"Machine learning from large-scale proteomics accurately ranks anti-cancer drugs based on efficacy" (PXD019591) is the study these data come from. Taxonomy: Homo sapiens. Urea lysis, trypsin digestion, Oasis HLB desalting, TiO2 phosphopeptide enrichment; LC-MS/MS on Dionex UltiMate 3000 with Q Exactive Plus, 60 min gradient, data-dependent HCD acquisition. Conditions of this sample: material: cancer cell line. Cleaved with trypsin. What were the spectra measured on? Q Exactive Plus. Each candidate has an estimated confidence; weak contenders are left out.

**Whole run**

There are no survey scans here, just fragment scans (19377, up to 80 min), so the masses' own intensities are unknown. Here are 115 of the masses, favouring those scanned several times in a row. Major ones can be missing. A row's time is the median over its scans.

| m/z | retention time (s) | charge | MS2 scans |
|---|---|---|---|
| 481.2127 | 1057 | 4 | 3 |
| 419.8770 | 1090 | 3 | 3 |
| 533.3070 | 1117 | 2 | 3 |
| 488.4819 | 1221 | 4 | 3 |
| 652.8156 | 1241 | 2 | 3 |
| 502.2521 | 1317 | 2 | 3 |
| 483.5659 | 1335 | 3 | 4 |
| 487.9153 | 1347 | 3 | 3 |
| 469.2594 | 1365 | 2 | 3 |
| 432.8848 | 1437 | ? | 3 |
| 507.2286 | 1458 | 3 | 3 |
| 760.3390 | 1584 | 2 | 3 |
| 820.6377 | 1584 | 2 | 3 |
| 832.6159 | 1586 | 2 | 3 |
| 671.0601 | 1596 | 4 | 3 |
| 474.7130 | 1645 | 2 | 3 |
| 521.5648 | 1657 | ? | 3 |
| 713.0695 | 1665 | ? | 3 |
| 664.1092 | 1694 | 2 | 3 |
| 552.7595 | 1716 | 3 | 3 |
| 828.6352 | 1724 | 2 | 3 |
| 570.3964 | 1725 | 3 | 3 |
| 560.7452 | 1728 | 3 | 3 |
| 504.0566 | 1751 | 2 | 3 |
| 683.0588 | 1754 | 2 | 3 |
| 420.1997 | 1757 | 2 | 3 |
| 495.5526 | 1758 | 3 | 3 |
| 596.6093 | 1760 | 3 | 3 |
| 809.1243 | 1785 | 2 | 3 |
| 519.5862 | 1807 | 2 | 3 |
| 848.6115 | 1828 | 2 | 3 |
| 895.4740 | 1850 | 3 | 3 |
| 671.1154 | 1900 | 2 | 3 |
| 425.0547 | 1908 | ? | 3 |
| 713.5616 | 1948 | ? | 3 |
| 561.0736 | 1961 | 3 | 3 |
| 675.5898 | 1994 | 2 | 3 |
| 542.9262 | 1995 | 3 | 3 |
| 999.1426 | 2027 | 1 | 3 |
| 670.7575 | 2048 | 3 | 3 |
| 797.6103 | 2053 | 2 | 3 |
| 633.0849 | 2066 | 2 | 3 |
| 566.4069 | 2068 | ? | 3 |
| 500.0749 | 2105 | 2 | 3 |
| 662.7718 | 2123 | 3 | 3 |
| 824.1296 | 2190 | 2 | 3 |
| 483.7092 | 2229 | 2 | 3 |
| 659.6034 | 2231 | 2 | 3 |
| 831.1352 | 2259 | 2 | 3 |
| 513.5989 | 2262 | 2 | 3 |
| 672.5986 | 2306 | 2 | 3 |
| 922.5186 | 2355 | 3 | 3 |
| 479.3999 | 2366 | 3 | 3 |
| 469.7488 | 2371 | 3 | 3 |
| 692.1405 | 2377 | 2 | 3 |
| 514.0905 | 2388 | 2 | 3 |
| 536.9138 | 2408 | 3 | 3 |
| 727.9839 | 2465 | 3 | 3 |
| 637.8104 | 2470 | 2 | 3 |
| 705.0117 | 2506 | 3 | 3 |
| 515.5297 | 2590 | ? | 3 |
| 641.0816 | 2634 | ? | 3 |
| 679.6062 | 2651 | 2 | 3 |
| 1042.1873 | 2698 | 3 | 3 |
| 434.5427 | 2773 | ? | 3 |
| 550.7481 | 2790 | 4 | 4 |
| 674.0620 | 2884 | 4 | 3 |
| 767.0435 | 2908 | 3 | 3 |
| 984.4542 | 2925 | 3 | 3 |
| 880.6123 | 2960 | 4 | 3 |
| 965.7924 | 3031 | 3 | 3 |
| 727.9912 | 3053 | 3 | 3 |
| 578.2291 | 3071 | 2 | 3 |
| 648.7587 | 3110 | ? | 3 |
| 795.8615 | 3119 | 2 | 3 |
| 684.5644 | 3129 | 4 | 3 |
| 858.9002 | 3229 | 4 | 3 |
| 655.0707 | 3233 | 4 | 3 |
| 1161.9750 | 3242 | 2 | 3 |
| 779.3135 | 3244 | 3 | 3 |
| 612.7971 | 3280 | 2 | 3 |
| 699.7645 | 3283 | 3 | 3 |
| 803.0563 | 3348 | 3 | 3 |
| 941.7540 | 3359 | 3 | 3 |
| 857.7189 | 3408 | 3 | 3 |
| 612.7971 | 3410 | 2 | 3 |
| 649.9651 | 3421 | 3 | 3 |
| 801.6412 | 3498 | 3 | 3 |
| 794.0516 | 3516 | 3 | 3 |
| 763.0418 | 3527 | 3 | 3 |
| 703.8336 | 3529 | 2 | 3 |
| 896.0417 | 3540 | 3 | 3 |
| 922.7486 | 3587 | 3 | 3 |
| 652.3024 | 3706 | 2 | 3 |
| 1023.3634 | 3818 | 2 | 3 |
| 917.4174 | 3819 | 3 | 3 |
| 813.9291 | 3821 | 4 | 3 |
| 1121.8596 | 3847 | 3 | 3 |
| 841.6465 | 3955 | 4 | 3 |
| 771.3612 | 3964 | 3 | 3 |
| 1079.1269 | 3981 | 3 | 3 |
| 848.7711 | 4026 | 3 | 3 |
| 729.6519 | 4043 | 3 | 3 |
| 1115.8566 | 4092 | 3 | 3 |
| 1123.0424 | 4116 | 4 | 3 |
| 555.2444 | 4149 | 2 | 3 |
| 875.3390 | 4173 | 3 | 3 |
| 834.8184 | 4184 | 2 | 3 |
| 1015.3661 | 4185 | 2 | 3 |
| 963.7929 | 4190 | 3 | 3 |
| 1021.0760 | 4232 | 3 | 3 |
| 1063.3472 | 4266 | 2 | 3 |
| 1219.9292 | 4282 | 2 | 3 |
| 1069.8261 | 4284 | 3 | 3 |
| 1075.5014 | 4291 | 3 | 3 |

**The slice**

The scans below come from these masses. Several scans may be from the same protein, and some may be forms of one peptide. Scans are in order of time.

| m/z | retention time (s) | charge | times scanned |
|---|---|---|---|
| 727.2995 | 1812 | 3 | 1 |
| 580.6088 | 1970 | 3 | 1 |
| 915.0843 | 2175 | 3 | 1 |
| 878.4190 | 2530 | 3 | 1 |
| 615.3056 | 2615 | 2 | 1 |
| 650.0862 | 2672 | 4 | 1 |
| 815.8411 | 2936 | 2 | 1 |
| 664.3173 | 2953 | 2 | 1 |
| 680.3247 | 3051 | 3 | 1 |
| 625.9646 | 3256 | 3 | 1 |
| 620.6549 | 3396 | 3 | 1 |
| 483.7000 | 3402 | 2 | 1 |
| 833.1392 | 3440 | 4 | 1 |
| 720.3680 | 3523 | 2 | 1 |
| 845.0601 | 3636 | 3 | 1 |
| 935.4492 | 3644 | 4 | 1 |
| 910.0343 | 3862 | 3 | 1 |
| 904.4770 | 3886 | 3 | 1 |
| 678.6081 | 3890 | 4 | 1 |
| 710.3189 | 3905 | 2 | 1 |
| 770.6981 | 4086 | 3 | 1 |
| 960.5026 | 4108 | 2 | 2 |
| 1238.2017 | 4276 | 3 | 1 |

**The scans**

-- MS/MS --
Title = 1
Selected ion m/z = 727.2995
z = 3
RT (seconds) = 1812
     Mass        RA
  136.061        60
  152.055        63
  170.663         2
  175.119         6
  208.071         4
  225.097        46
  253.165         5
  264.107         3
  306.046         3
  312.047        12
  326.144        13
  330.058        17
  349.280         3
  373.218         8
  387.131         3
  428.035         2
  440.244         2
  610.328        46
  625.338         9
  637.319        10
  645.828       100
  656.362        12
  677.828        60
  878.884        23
Putative peptide: SHTPSFTSC(+57.02)SSSHS(+79.97)PPGPSR
Probability correct: 40%
Alternative assignments: SHTPSFTSC(+57.02)SSS(+79.97)HSPPGPSR 5%; none of these 55%
The peaks do not settle the modification site.
Source protein: RNA-binding protein 20 (RBM20, Q5T481), if the peptide is right
Identified fragments (best match): 175.119 (y1+), 225.097 (b2+), 326.144 (b3+), 610.328 (y6+), 878.884 (y17-H3PO4++)

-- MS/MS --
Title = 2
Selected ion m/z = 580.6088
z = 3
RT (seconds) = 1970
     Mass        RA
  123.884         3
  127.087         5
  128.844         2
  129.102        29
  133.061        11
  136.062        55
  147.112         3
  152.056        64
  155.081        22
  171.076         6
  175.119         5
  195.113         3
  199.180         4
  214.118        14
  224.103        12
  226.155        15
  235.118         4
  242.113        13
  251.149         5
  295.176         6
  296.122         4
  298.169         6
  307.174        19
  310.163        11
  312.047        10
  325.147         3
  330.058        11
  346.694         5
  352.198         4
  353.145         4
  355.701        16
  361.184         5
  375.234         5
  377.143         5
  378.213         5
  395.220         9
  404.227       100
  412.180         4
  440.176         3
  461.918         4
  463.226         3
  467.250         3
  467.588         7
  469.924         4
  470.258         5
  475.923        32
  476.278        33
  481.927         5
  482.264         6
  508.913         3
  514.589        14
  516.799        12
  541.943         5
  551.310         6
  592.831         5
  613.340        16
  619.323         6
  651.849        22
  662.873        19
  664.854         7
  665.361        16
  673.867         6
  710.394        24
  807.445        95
Putative peptide: (-17.03)-QSPGSTS(+79.97)PKPPHTLSR
Probability correct: 98%
Source protein: Ribosomal RNA-processing protein 8 (RRP8, O43159)
Identified fragments: 127.087 (internal PG-CO), 155.081 (internal PG), 171.076 (a2+), 175.119 (y1+), 195.113 (internal PP), 224.103 (internal SPG-H2O), 226.155 (internal PK), 235.118 (internal PH), 242.113 (internal SPG), 296.122 (b3+), 298.169 (y5-H2O++), 307.174 (y5++), 325.147 (a4+), 346.694 (y6-H2O++), 352.198 (internal HTL), 353.145 (b4+), 355.701 (y6++), 375.234 (y3+), 395.220 (y7-H2O++), 404.227 (y7++), 412.180 (a5+), 440.176 (b5+), 476.278 (y4+), 514.589 (y14+++), 516.799 (y9++), 551.310 (y10-H3PO4++), 613.340 (y5+), 673.867 (y13-H3PO4++), 710.394 (y6+), 807.445 (y7+)

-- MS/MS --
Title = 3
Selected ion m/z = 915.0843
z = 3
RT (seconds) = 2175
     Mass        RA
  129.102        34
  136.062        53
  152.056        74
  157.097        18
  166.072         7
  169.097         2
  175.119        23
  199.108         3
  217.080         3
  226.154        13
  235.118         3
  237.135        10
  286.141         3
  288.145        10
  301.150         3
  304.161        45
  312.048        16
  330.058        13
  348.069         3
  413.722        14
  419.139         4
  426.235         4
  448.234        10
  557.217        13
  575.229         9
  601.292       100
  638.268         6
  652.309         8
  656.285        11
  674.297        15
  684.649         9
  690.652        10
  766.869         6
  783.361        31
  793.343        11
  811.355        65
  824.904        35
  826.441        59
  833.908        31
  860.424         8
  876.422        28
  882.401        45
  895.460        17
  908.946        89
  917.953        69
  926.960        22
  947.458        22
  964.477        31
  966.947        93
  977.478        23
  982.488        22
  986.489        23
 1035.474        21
Putative peptide: GVESSDVHPAPTVQQMSS(+79.97)PKPAEER
Probability correct: 99%
Source protein: RNA-binding protein 20 (RBM20, Q5T481)
Identified fragments: 129.102 (a2+), 157.097 (b2+), 169.097 (internal PA), 175.119 (y1+), 199.108 (internal PT), 217.080 (internal ES), 226.154 (internal PK), 235.118 (internal HP), 237.135 (internal VH), 286.141 (b3+), 301.150 (y5++), 304.161 (y2+), 413.722 (y7++), 419.139 (internal ESSD), 426.235 (internal PTVQ), 448.234 (y8-H3PO4++), 557.217 (b6-H2O+), 575.229 (b6+), 601.292 (y5+), 656.285 (b7-H2O+), 674.297 (b7+), 766.869 (b15++), 783.361 (a8+), 793.343 (b8-H2O+), 811.355 (b8+), 826.441 (y7+), 833.908 (y15-H3PO4++), 895.460 (y8-H3PO4+), 917.953 (y17-H3PO4++), 966.947 (y17++), 982.488 (y9-H3PO4+), 986.489 (y18-H3PO4++), 1035.474 (y18++)

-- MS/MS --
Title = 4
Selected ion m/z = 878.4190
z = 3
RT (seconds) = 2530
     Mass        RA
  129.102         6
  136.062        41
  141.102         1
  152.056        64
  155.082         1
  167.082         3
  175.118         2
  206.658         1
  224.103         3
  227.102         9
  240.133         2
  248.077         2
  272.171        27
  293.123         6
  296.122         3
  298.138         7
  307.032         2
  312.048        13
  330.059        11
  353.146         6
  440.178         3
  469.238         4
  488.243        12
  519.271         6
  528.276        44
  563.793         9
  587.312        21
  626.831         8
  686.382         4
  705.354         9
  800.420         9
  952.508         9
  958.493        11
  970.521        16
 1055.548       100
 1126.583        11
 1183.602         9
Putative peptide: KELQAEATVSGS(+79.97)PEAPGTNVVSEPR
Probability correct: 80%
Alternative assignments: KELQAEATVS(+79.97)GSPEAPGTNVVSEPR 5%
The peaks do not settle the modification site.
Source protein: UBX domain-containing protein 6 (UBXN6, Q9BZV1)
Identified fragments (best match): 155.082 (internal PG), 175.118 (y1+), 227.102 (internal PE), 240.133 (b2-H2O+), 272.171 (y2+), 298.138 (internal PEA), 469.238 (internal PGTNV), 488.243 (y4+), 519.271 (y10-H2O++), 528.276 (y10++), 563.793 (y11++), 587.312 (y5+), 686.382 (y6+), 705.354 (b14-H3PO4++), 800.420 (y7+), 952.508 (b9-H2O+), 958.493 (y9+), 970.521 (b9+), 1055.548 (y10+), 1126.583 (y11+), 1183.602 (b12-H3PO4+)

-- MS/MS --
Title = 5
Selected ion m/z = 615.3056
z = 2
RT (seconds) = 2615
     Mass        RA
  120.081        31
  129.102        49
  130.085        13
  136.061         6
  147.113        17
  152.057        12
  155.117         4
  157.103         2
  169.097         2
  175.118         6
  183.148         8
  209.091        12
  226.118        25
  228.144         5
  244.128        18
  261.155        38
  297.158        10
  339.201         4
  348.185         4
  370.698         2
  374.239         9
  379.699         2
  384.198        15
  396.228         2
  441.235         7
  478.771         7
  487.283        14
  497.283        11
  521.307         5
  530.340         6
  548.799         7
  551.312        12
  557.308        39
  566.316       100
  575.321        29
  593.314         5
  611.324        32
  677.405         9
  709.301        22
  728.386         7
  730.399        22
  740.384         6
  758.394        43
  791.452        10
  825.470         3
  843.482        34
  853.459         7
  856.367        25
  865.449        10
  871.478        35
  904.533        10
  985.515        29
Putative peptide: RASS(+79.97)LNFLNK
Probability correct: 55%
Alternative assignments: RAS(+79.97)SLNFLNK 45%
The peaks do not settle the modification site.
Source protein: Kinesin light chain 2 (KLC2, Q9H0B6)
Identified fragments (best match): 120.081 (F immonium), 129.102 (y1-H2O+), 130.085 (y1-NH3+), 147.113 (y1+), 228.144 (b2+), 244.128 (y2-NH3+), 261.155 (y2+), 374.239 (y3+), 379.699 (b7-H3PO4++), 384.198 (b4-H3PO4+), 497.283 (b5-H3PO4+), 521.307 (y4+), 566.316 (precursor-H3PO4++), 611.324 (b6-H3PO4+), 709.301 (b6+), 758.394 (b7-H3PO4+), 856.367 (b7+), 871.478 (b8-H3PO4+), 985.515 (b9-H3PO4+)

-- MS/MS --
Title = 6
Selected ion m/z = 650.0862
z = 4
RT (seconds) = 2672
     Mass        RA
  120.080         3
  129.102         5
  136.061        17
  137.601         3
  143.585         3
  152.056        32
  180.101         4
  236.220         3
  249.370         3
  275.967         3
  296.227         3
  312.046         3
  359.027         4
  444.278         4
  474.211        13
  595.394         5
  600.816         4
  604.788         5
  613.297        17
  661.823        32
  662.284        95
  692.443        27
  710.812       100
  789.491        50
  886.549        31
Putative peptide: RLSSSES(+79.97)PQRDPPPPPPPPPLLR
Probability correct: 55%
Alternative assignments: RLS(+79.97)SSESPQRDPPPPPPPPPLLR 15%; RLSSS(+79.97)ESPQRDPPPPPPPPPLLR 10%; RLSS(+79.97)SESPQRDPPPPPPPPPLLR 10%
The peaks do not settle the modification site.
Source protein: Testis-specific Y-encoded-like protein 2 (TSPYL2, Q9H2G4)
Identified fragments (best match): 474.211 (b12+++), 595.394 (y5+), 613.297 (b11-H3PO4++), 661.823 (b12-H3PO4++), 662.284 (b11++), 692.443 (y6+), 710.812 (b12++), 789.491 (y7+), 886.549 (y8+)

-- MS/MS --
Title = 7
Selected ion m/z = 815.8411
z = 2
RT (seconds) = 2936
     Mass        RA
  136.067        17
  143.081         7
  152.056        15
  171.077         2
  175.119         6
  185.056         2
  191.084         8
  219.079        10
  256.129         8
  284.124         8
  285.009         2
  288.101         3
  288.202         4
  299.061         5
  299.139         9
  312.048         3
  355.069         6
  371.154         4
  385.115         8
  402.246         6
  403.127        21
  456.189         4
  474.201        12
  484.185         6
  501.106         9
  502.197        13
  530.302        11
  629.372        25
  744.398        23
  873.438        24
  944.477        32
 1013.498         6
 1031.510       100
Putative peptide: SMS(+79.97)DVSAEDVQNLR
Probability correct: 98%
Source protein: LIM domain only protein 7 (LMO7, Q8WWI1)
Identified fragments: 175.119 (y1+), 191.084 (a2+), 219.079 (b2+), 288.101 (b3-H3PO4+), 288.202 (y2+), 402.246 (y3+), 403.127 (b4-H3PO4+), 501.106 (b4+), 502.197 (b5-H3PO4+), 530.302 (y4+), 629.372 (y5+), 744.398 (y6+), 873.438 (y7+), 944.477 (y8+), 1013.498 (y9-H2O+), 1031.510 (y9+)

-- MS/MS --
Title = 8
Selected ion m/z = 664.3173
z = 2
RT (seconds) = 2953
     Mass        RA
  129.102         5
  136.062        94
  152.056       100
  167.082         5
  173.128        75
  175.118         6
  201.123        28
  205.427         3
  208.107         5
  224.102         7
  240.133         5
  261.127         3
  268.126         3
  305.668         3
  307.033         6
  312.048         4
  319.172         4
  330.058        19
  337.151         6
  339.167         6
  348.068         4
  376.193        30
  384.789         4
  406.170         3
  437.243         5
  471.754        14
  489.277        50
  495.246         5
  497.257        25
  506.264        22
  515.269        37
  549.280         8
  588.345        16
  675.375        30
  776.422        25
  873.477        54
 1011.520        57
Putative peptide: SLSS(+79.97)PTSVLGGSR
Probability correct: 98%
Source protein: Pericentrin (PCNT, O95613)
Identified fragments: 173.128 (a2+), 175.118 (y1+), 201.123 (b2+), 319.172 (y3+), 376.193 (y4+), 437.243 (y9++), 471.754 (y10-H3PO4++), 489.277 (y5+), 515.269 (y11-H3PO4++), 588.345 (y6+), 675.375 (y7+), 776.422 (y8+), 873.477 (y9+)

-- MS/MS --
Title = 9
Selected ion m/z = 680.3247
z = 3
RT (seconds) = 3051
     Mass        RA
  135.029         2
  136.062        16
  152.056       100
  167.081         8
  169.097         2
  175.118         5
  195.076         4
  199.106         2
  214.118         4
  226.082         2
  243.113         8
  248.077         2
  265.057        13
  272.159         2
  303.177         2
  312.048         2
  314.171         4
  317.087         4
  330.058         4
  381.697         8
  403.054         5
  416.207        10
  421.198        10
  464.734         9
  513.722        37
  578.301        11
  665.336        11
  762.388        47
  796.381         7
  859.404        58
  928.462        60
Putative peptide: VNQSALEAVTPS(+79.97)PSFQQR
Probability correct: 90%
Source protein: DCC-interacting protein 13-alpha (APPL1, Q9UKG1)
Identified fragments: 175.118 (y1+), 199.106 (internal TP), 214.118 (b2+), 265.057 (internal PS(+79.97)), 272.159 (internal SAL), 303.177 (y2+), 314.171 (internal ALE), 381.697 (y6++), 416.207 (y7-H3PO4++), 464.734 (y8-H3PO4++), 513.722 (y8++), 578.301 (y4+), 665.336 (y5+), 762.388 (y6+), 796.381 (b8-NH3+), 928.462 (y8-H3PO4+)

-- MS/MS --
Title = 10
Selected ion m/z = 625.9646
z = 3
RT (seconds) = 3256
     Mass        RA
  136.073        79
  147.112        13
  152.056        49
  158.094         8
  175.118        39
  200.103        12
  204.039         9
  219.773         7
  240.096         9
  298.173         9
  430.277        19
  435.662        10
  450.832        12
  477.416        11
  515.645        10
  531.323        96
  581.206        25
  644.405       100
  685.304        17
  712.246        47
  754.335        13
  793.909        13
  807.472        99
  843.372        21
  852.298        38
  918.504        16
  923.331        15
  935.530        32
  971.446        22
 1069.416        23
Putative peptide: RAS(+79.97)GEMASAQYITAALR
Probability correct: 99%
Source protein: Ubiquitin carboxyl-terminal hydrolase 14 (USP14, P54578)
Identified fragments: 136.073 (Y immonium), 158.094 (y1-NH3+), 175.118 (y1+), 200.103 (internal AQ), 430.277 (y4+), 435.662 (b8++), 531.323 (y5+), 581.206 (b5+), 644.405 (y6+), 685.304 (b7-H3PO4+), 712.246 (b6+), 807.472 (y7+), 843.372 (b9-H3PO4+), 852.298 (b8-H2O+), 918.504 (y8-NH3+), 923.331 (b9-H2O+), 935.530 (y8+), 971.446 (b10-H3PO4+), 1069.416 (b10+)

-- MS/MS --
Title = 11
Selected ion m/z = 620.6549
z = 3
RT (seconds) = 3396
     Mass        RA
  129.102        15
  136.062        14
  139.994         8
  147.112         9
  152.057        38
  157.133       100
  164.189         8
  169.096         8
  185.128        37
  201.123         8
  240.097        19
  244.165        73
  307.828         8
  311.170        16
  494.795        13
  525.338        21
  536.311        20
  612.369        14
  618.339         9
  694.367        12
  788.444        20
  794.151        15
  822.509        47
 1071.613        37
Putative peptide: ALSSGGSITS(+79.97)PPLSPALPK
Probability correct: 85%
Alternative assignments: none of these 15%
Source protein: GRB10-interacting GYF protein 2 (GIGYF2, Q6Y7W6)
Identified fragments: 129.102 (y1-H2O+), 147.112 (y1+), 157.133 (a2+), 169.096 (internal PA), 185.128 (b2+), 201.123 (internal LS), 244.165 (y2+), 494.795 (y10-H3PO4++), 525.338 (y5+), 612.369 (y6+), 694.367 (y13++), 822.509 (y8+)

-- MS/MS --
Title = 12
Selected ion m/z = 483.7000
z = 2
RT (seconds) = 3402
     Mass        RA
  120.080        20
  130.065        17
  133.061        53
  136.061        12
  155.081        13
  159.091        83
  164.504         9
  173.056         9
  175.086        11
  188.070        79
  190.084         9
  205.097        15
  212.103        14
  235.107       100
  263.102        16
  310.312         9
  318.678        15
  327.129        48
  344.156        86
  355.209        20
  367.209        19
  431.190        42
Putative peptide: no reliable match

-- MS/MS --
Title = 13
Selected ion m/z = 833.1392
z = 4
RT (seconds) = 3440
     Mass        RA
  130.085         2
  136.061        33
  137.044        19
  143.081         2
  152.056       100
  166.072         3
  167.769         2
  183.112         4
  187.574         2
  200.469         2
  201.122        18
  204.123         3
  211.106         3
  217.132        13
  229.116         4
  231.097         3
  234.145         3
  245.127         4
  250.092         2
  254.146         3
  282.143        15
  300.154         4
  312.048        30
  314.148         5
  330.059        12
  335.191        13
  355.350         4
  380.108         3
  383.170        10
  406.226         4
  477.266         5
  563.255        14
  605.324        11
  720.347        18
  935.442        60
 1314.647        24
Putative peptide: EVAATEEDVTRLPS(+79.97)PTSPFSSLSQDQAATSK
Probability correct: 35%
Alternative assignments: EVAATEEDVTRLPSPTS(+79.97)PFSSLSQDQAATSK 35%; EVAATEEDVTRLPSPTSPFS(+79.97)SLSQDQAATSK 5%; none of these 25%
The peaks do not settle the modification site.
Source protein: LIM domain only protein 7 (LMO7, Q8WWI1), if the peptide is right
Identified fragments (best match): 130.085 (y1-NH3+), 143.081 (internal AA), 201.122 (a2+), 211.106 (b2-H2O+), 217.132 (internal PF-CO), 229.116 (b2+), 231.097 (internal TE), 234.145 (y2+), 245.127 (internal PF), 282.143 (b3-H2O+), 300.154 (b3+), 335.191 (y3+), 406.226 (y4+), 477.266 (y5+), 605.324 (y6+), 720.347 (y7+), 935.442 (y9+), 1314.647 (b12+)

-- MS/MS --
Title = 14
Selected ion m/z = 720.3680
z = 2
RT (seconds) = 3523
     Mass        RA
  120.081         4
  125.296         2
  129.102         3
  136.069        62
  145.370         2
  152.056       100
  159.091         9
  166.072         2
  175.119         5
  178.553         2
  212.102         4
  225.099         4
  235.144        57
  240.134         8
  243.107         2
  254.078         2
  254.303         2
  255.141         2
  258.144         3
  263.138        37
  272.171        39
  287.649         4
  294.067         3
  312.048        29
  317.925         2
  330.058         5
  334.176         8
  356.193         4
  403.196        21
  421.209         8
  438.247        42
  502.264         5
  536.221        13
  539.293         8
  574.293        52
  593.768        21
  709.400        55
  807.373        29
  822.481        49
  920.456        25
Putative peptide: YVASVLGLTPS(+79.97)PR
Probability correct: 99%
Source protein: RANBP2-like and GRIP domain-containing protein 5/6 (RGPD5, Q99666) (or a close relative)
Identified fragments: 175.119 (y1+), 235.144 (a2+), 240.134 (internal VAS-H2O), 255.141 (y2-NH3+), 258.144 (internal VAS), 263.138 (b2+), 272.171 (y2+), 334.176 (b3+), 403.196 (b4-H2O+), 421.209 (b4+), 438.247 (y4-H3PO4+), 502.264 (b5-H2O+), 536.221 (y4+), 539.293 (y5-H3PO4+), 709.400 (y7-H3PO4+), 807.373 (y7+), 822.481 (y8-H3PO4+), 920.456 (y8+)

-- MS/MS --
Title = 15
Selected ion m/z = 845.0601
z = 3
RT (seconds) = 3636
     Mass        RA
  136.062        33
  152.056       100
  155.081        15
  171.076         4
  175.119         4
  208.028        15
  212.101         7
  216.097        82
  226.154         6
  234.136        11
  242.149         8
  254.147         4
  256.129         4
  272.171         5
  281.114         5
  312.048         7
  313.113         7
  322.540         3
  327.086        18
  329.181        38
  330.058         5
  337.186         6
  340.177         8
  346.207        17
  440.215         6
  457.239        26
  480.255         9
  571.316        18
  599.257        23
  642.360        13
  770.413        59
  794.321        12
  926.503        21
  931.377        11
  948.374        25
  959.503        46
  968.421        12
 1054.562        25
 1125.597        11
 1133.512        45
Putative peptide: HS(+79.97)YPPALGS(+79.97)PGALAGAGVGAAGPLER
Probability correct: 60%
Alternative assignments: HSY(+79.97)PPALGS(+79.97)PGALAGAGVGAAGPLER 15%; HS(+79.97)Y(+79.97)PPALGSPGALAGAGVGAAGPLER 10%
The peaks do not settle the modification site.
Source protein: LIM domain-containing protein ajuba (AJUBA, Q96IF1)
Identified fragments (best match): 175.119 (y1+), 242.149 (internal ALG), 571.316 (y5+), 599.257 (b12-H3PO4++), 642.360 (y6+), 770.413 (y8+), 926.503 (y10+), 1054.562 (y12+), 1125.597 (y13+)

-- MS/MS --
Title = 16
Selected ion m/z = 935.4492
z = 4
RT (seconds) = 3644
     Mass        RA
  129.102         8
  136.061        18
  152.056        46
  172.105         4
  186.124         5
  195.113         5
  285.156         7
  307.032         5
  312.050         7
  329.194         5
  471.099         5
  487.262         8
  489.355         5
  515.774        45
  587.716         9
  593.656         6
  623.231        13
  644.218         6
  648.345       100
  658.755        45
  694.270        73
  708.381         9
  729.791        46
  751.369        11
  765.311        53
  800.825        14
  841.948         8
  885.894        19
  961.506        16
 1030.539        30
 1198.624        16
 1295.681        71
Putative peptide: no reliable match

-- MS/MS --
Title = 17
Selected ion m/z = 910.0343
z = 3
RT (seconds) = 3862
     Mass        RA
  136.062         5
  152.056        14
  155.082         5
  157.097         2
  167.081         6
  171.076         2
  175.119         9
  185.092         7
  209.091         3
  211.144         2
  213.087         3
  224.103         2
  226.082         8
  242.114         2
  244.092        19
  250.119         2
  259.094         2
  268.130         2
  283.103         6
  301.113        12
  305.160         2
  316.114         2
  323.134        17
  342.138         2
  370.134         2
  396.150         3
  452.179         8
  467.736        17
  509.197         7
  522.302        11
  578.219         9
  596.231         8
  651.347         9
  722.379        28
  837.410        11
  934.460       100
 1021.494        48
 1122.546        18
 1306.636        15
Putative peptide: (-17.03)-QPNEGSSS(+79.97)QEEEGPSTSPDAESLFR
Probability correct: 45%
Alternative assignments: (-17.03)-QPNEGSS(+79.97)SQEEEGPSTSPDAESLFR 30%; (-17.03)-QPNEGS(+79.97)SSQEEEGPSTSPDAESLFR 10%; (-17.03)-QPNEGSSSQEEEGPS(+79.97)TSPDAESLFR 5%
The peaks do not settle the modification site.
Source protein: Melanoma-associated antigen 4 (MAGEA4, P43358)
Identified fragments (best match): 155.082 (internal GP), 157.097 (internal PS-CO), 167.081 (internal PS-H2O), 175.119 (y1+), 185.092 (internal PS), 209.091 (b2+), 213.087 (internal PD), 224.103 (internal GPS-H2O), 226.082 (internal NE-H2O), 242.114 (internal GPS), 244.092 (internal NE), 259.094 (internal EE), 283.103 (internal NEG-H2O), 301.113 (internal NEG), 305.160 (y2-NH3+), 316.114 (internal EEG), 323.134 (b3+), 452.179 (b4+), 467.736 (y8++), 509.197 (b5+), 522.302 (y4+), 578.219 (b6-H2O+), 596.231 (b6+), 651.347 (y5+), 722.379 (y6+), 837.410 (y7+), 934.460 (y8+), 1021.494 (y9+), 1122.546 (y10+), 1306.636 (y12+)

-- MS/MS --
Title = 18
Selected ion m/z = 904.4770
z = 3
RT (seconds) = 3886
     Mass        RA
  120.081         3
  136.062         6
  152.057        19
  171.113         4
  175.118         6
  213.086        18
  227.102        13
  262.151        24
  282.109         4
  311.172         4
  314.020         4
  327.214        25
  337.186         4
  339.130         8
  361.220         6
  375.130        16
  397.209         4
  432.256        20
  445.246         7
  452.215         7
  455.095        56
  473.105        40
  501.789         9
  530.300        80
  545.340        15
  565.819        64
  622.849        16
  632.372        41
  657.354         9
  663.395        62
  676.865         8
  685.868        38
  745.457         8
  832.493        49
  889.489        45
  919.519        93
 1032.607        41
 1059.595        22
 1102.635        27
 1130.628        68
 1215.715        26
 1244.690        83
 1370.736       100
Putative peptide: VARPPAAPELGALGS(+79.97)PDLSSLSLAVSR
Probability correct: 99%
Source protein: Transcription factor RelB (RELB, Q01201)
Identified fragments: 171.113 (b2+), 175.118 (y1+), 213.086 (internal PD), 227.102 (internal PE), 262.151 (y2+), 327.214 (b3+), 337.186 (internal PPAA), 361.220 (y3+), 397.209 (internal PELG), 432.256 (y4+), 445.246 (b9++), 501.789 (b10++), 530.300 (b11++), 545.340 (y5+), 565.819 (b12++), 622.849 (y12++), 632.372 (y6+), 657.354 (y13-H3PO4++), 663.395 (b7+), 685.868 (y14-H3PO4++), 745.457 (y7+), 832.493 (y8+), 889.489 (b9+), 919.519 (y9+), 1032.607 (y10+), 1059.595 (b11+), 1102.635 (a12+), 1130.628 (b12+), 1244.690 (y12+), 1370.736 (y14-H3PO4+)

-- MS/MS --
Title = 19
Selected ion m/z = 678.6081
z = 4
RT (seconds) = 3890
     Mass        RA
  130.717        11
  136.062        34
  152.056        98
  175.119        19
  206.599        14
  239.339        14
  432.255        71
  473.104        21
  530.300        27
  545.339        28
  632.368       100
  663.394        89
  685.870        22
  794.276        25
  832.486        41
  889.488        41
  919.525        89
Same neutral mass as scan 18, in a different charge state and at about the same time. Shared peaks include scan 18's b9+, b11++, y1+, y4+, y5+, y6+, y8+ and y9+.
Putative peptide: VARPPAAPELGALGS(+79.97)PDLSSLSLAVSR
Probability correct: 90%
Source protein: Transcription factor RelB (RELB, Q01201)
Identified fragments: 175.119 (y1+), 432.255 (y4+), 530.300 (b11++), 545.339 (y5+), 632.368 (y6+), 663.394 (b7+), 685.870 (y14-H3PO4++), 832.486 (y8+), 889.488 (b9+), 919.525 (y9+)

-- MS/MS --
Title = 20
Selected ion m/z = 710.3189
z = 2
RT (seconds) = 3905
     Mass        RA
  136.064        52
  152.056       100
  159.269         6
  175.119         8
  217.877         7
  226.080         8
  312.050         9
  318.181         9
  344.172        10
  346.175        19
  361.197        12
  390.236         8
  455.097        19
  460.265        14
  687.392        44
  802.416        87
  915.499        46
Putative peptide: SS(+79.97)SYLDNLVWR
Probability correct: 40%
Alternative assignments: S(+79.97)SSYLDNLVWR 30%; SSS(+79.97)YLDNLVWR 20%
The peaks do not settle the modification site.
Source protein: Mitogen-activated protein kinase 6 (MAPK6, Q16659)
Identified fragments (best match): 175.119 (y1+), 344.172 (y2-NH3+), 361.197 (y2+), 460.265 (y3+), 687.392 (y5+), 802.416 (y6+), 915.499 (y7+)

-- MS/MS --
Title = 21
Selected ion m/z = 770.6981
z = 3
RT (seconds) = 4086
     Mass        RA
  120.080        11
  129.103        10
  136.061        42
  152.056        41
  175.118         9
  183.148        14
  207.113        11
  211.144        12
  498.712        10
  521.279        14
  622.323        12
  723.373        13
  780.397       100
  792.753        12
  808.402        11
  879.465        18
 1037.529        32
Putative peptide: SFTQSS(+79.97)PTFPLASVGTTFAQR
Probability correct: 45%
Alternative assignments: S(+79.97)FTQSSPTFPLASVGTTFAQR 15%; SFTQS(+79.97)SPTFPLASVGTTFAQR 15%; SFTQSSPT(+79.97)FPLASVGTTFAQR 10%; none of these 15%
The peaks do not settle the modification site.
Source protein: RNA-binding protein 20 (RBM20, Q5T481)
Identified fragments (best match): 120.080 (F immonium), 175.118 (y1+), 183.148 (internal PL-CO), 207.113 (a2+), 211.144 (internal PL), 521.279 (y4+), 622.323 (y5+), 723.373 (y6+), 780.397 (y7+), 879.465 (y8+), 1037.529 (y10+)

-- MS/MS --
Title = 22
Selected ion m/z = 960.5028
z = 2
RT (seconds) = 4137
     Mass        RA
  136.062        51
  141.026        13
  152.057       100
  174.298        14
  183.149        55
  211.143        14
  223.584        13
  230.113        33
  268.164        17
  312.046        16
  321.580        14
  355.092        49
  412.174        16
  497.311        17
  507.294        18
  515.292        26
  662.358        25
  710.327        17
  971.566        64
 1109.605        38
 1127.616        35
Putative peptide: GLPLGSAVSS(+79.97)PVLFSPVGR
Probability correct: 60%
Alternative assignments: GLPLGSAVS(+79.97)SPVLFSPVGR 30%
The peaks do not settle the modification site.
Source protein: Nuclear pore complex protein Nup133 (NUP133, Q8WUM0)
Identified fragments (best match): 268.164 (b3+), 507.294 (b6-H2O+), 515.292 (y5+), 662.358 (y6+), 971.566 (y9+), 1127.616 (y11-H3PO4+)

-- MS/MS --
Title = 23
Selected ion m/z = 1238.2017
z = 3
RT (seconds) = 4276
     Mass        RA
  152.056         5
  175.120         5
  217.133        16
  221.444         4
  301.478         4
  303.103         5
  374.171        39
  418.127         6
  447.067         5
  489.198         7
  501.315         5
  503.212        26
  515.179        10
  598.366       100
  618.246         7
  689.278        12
Putative peptide: (+42.01)-MEDPFEEADQPTTEPGMVLDSVEAGDTT(+79.97)PPTKR
Probability correct: 35%
Alternative assignments: (+42.01)-MEDPFEEADQPTTEPGMVLDS(+79.97)VEAGDTTPPTKR 10%; (+42.01)-MEDPFEEADQPTTEPGMVLDSVEAGDT(+79.97)TPPTKR 10%; none of these 45%
The peaks do not settle the modification site.
Source protein: Phosphatase and actin regulator 4 (PHACTR4, Q8IZ21), if the peptide is right
Identified fragments (best match): 175.120 (y1+), 303.103 (b2+), 374.171 (internal PFE), 418.127 (b3+), 489.198 (internal EDPF), 501.315 (y4+), 503.212 (internal PFEE), 515.179 (b4+), 598.366 (y5+), 689.278 (internal PFEEAD)

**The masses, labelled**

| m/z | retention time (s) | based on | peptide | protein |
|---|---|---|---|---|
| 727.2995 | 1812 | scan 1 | SHTPSFTSC(+57.02)SSSHS(+79.97)PPGPSR (only a guess) | RBM20, if the peptide is right |
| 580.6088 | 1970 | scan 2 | (-17.03)-QSPGSTS(+79.97)PKPPHTLSR | RRP8 |
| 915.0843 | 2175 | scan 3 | GVESSDVHPAPTVQQMSS(+79.97)PKPAEER | RBM20 |
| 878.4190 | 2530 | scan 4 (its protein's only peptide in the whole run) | KELQAEATVSGS(+79.97)PEAPGTNVVSEPR (site uncertain) | UBXN6 (rests on one peptide) |
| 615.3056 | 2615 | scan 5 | RASS(+79.97)LNFLNK (site uncertain) | KLC2 |
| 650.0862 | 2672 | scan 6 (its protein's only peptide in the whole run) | RLSSSES(+79.97)PQRDPPPPPPPPPLLR (site uncertain) | TSPYL2 (rests on one peptide) |
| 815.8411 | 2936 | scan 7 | SMS(+79.97)DVSAEDVQNLR | LMO7 |
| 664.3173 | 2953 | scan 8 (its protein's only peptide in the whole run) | SLSS(+79.97)PTSVLGGSR | PCNT (rests on one peptide) |
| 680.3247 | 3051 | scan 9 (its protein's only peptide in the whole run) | VNQSALEAVTPS(+79.97)PSFQQR | APPL1 (rests on one peptide) |
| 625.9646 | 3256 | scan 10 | RAS(+79.97)GEMASAQYITAALR | USP14 |
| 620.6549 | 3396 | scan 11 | ALSSGGSITS(+79.97)PPLSPALPK | GIGYF2 |
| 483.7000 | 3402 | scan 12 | unlabelled | - |
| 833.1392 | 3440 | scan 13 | EVAATEEDVTRLPS(+79.97)PTSPFSSLSQDQAATSK (only a guess) | LMO7, if the peptide is right |
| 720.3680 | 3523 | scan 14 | YVASVLGLTPS(+79.97)PR | RGPD5 (or a close relative) |
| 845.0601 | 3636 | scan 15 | HS(+79.97)YPPALGS(+79.97)PGALAGAGVGAAGPLER (site uncertain) | AJUBA |
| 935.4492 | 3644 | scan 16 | unlabelled | - |
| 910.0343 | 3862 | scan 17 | (-17.03)-QPNEGSSS(+79.97)QEEEGPSTSPDAESLFR (site uncertain) | MAGEA4 |
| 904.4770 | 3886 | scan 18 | VARPPAAPELGALGS(+79.97)PDLSSLSLAVSR | RELB |
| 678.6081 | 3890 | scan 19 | VARPPAAPELGALGS(+79.97)PDLSSLSLAVSR | RELB |
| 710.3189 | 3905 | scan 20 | SS(+79.97)SYLDNLVWR (site uncertain) | MAPK6 |
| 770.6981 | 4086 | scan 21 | SFTQSS(+79.97)PTFPLASVGTTFAQR (site uncertain) | RBM20 |
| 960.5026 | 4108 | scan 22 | GLPLGSAVSS(+79.97)PVLFSPVGR (site uncertain) | NUP133 |
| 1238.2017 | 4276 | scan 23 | (+42.01)-MEDPFEEADQPTTEPGMVLDSVEAGDTT(+79.97)PPTKR (only a guess) | PHACTR4, if the peptide is right |

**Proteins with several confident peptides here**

- Scans 3 and 21: 2 peptides of RNA-binding protein 20 (RBM20, Q5T481). These scans cover residues 493-513 and 1031-1055 of its 1227 residues. Scan 1 may belong here too.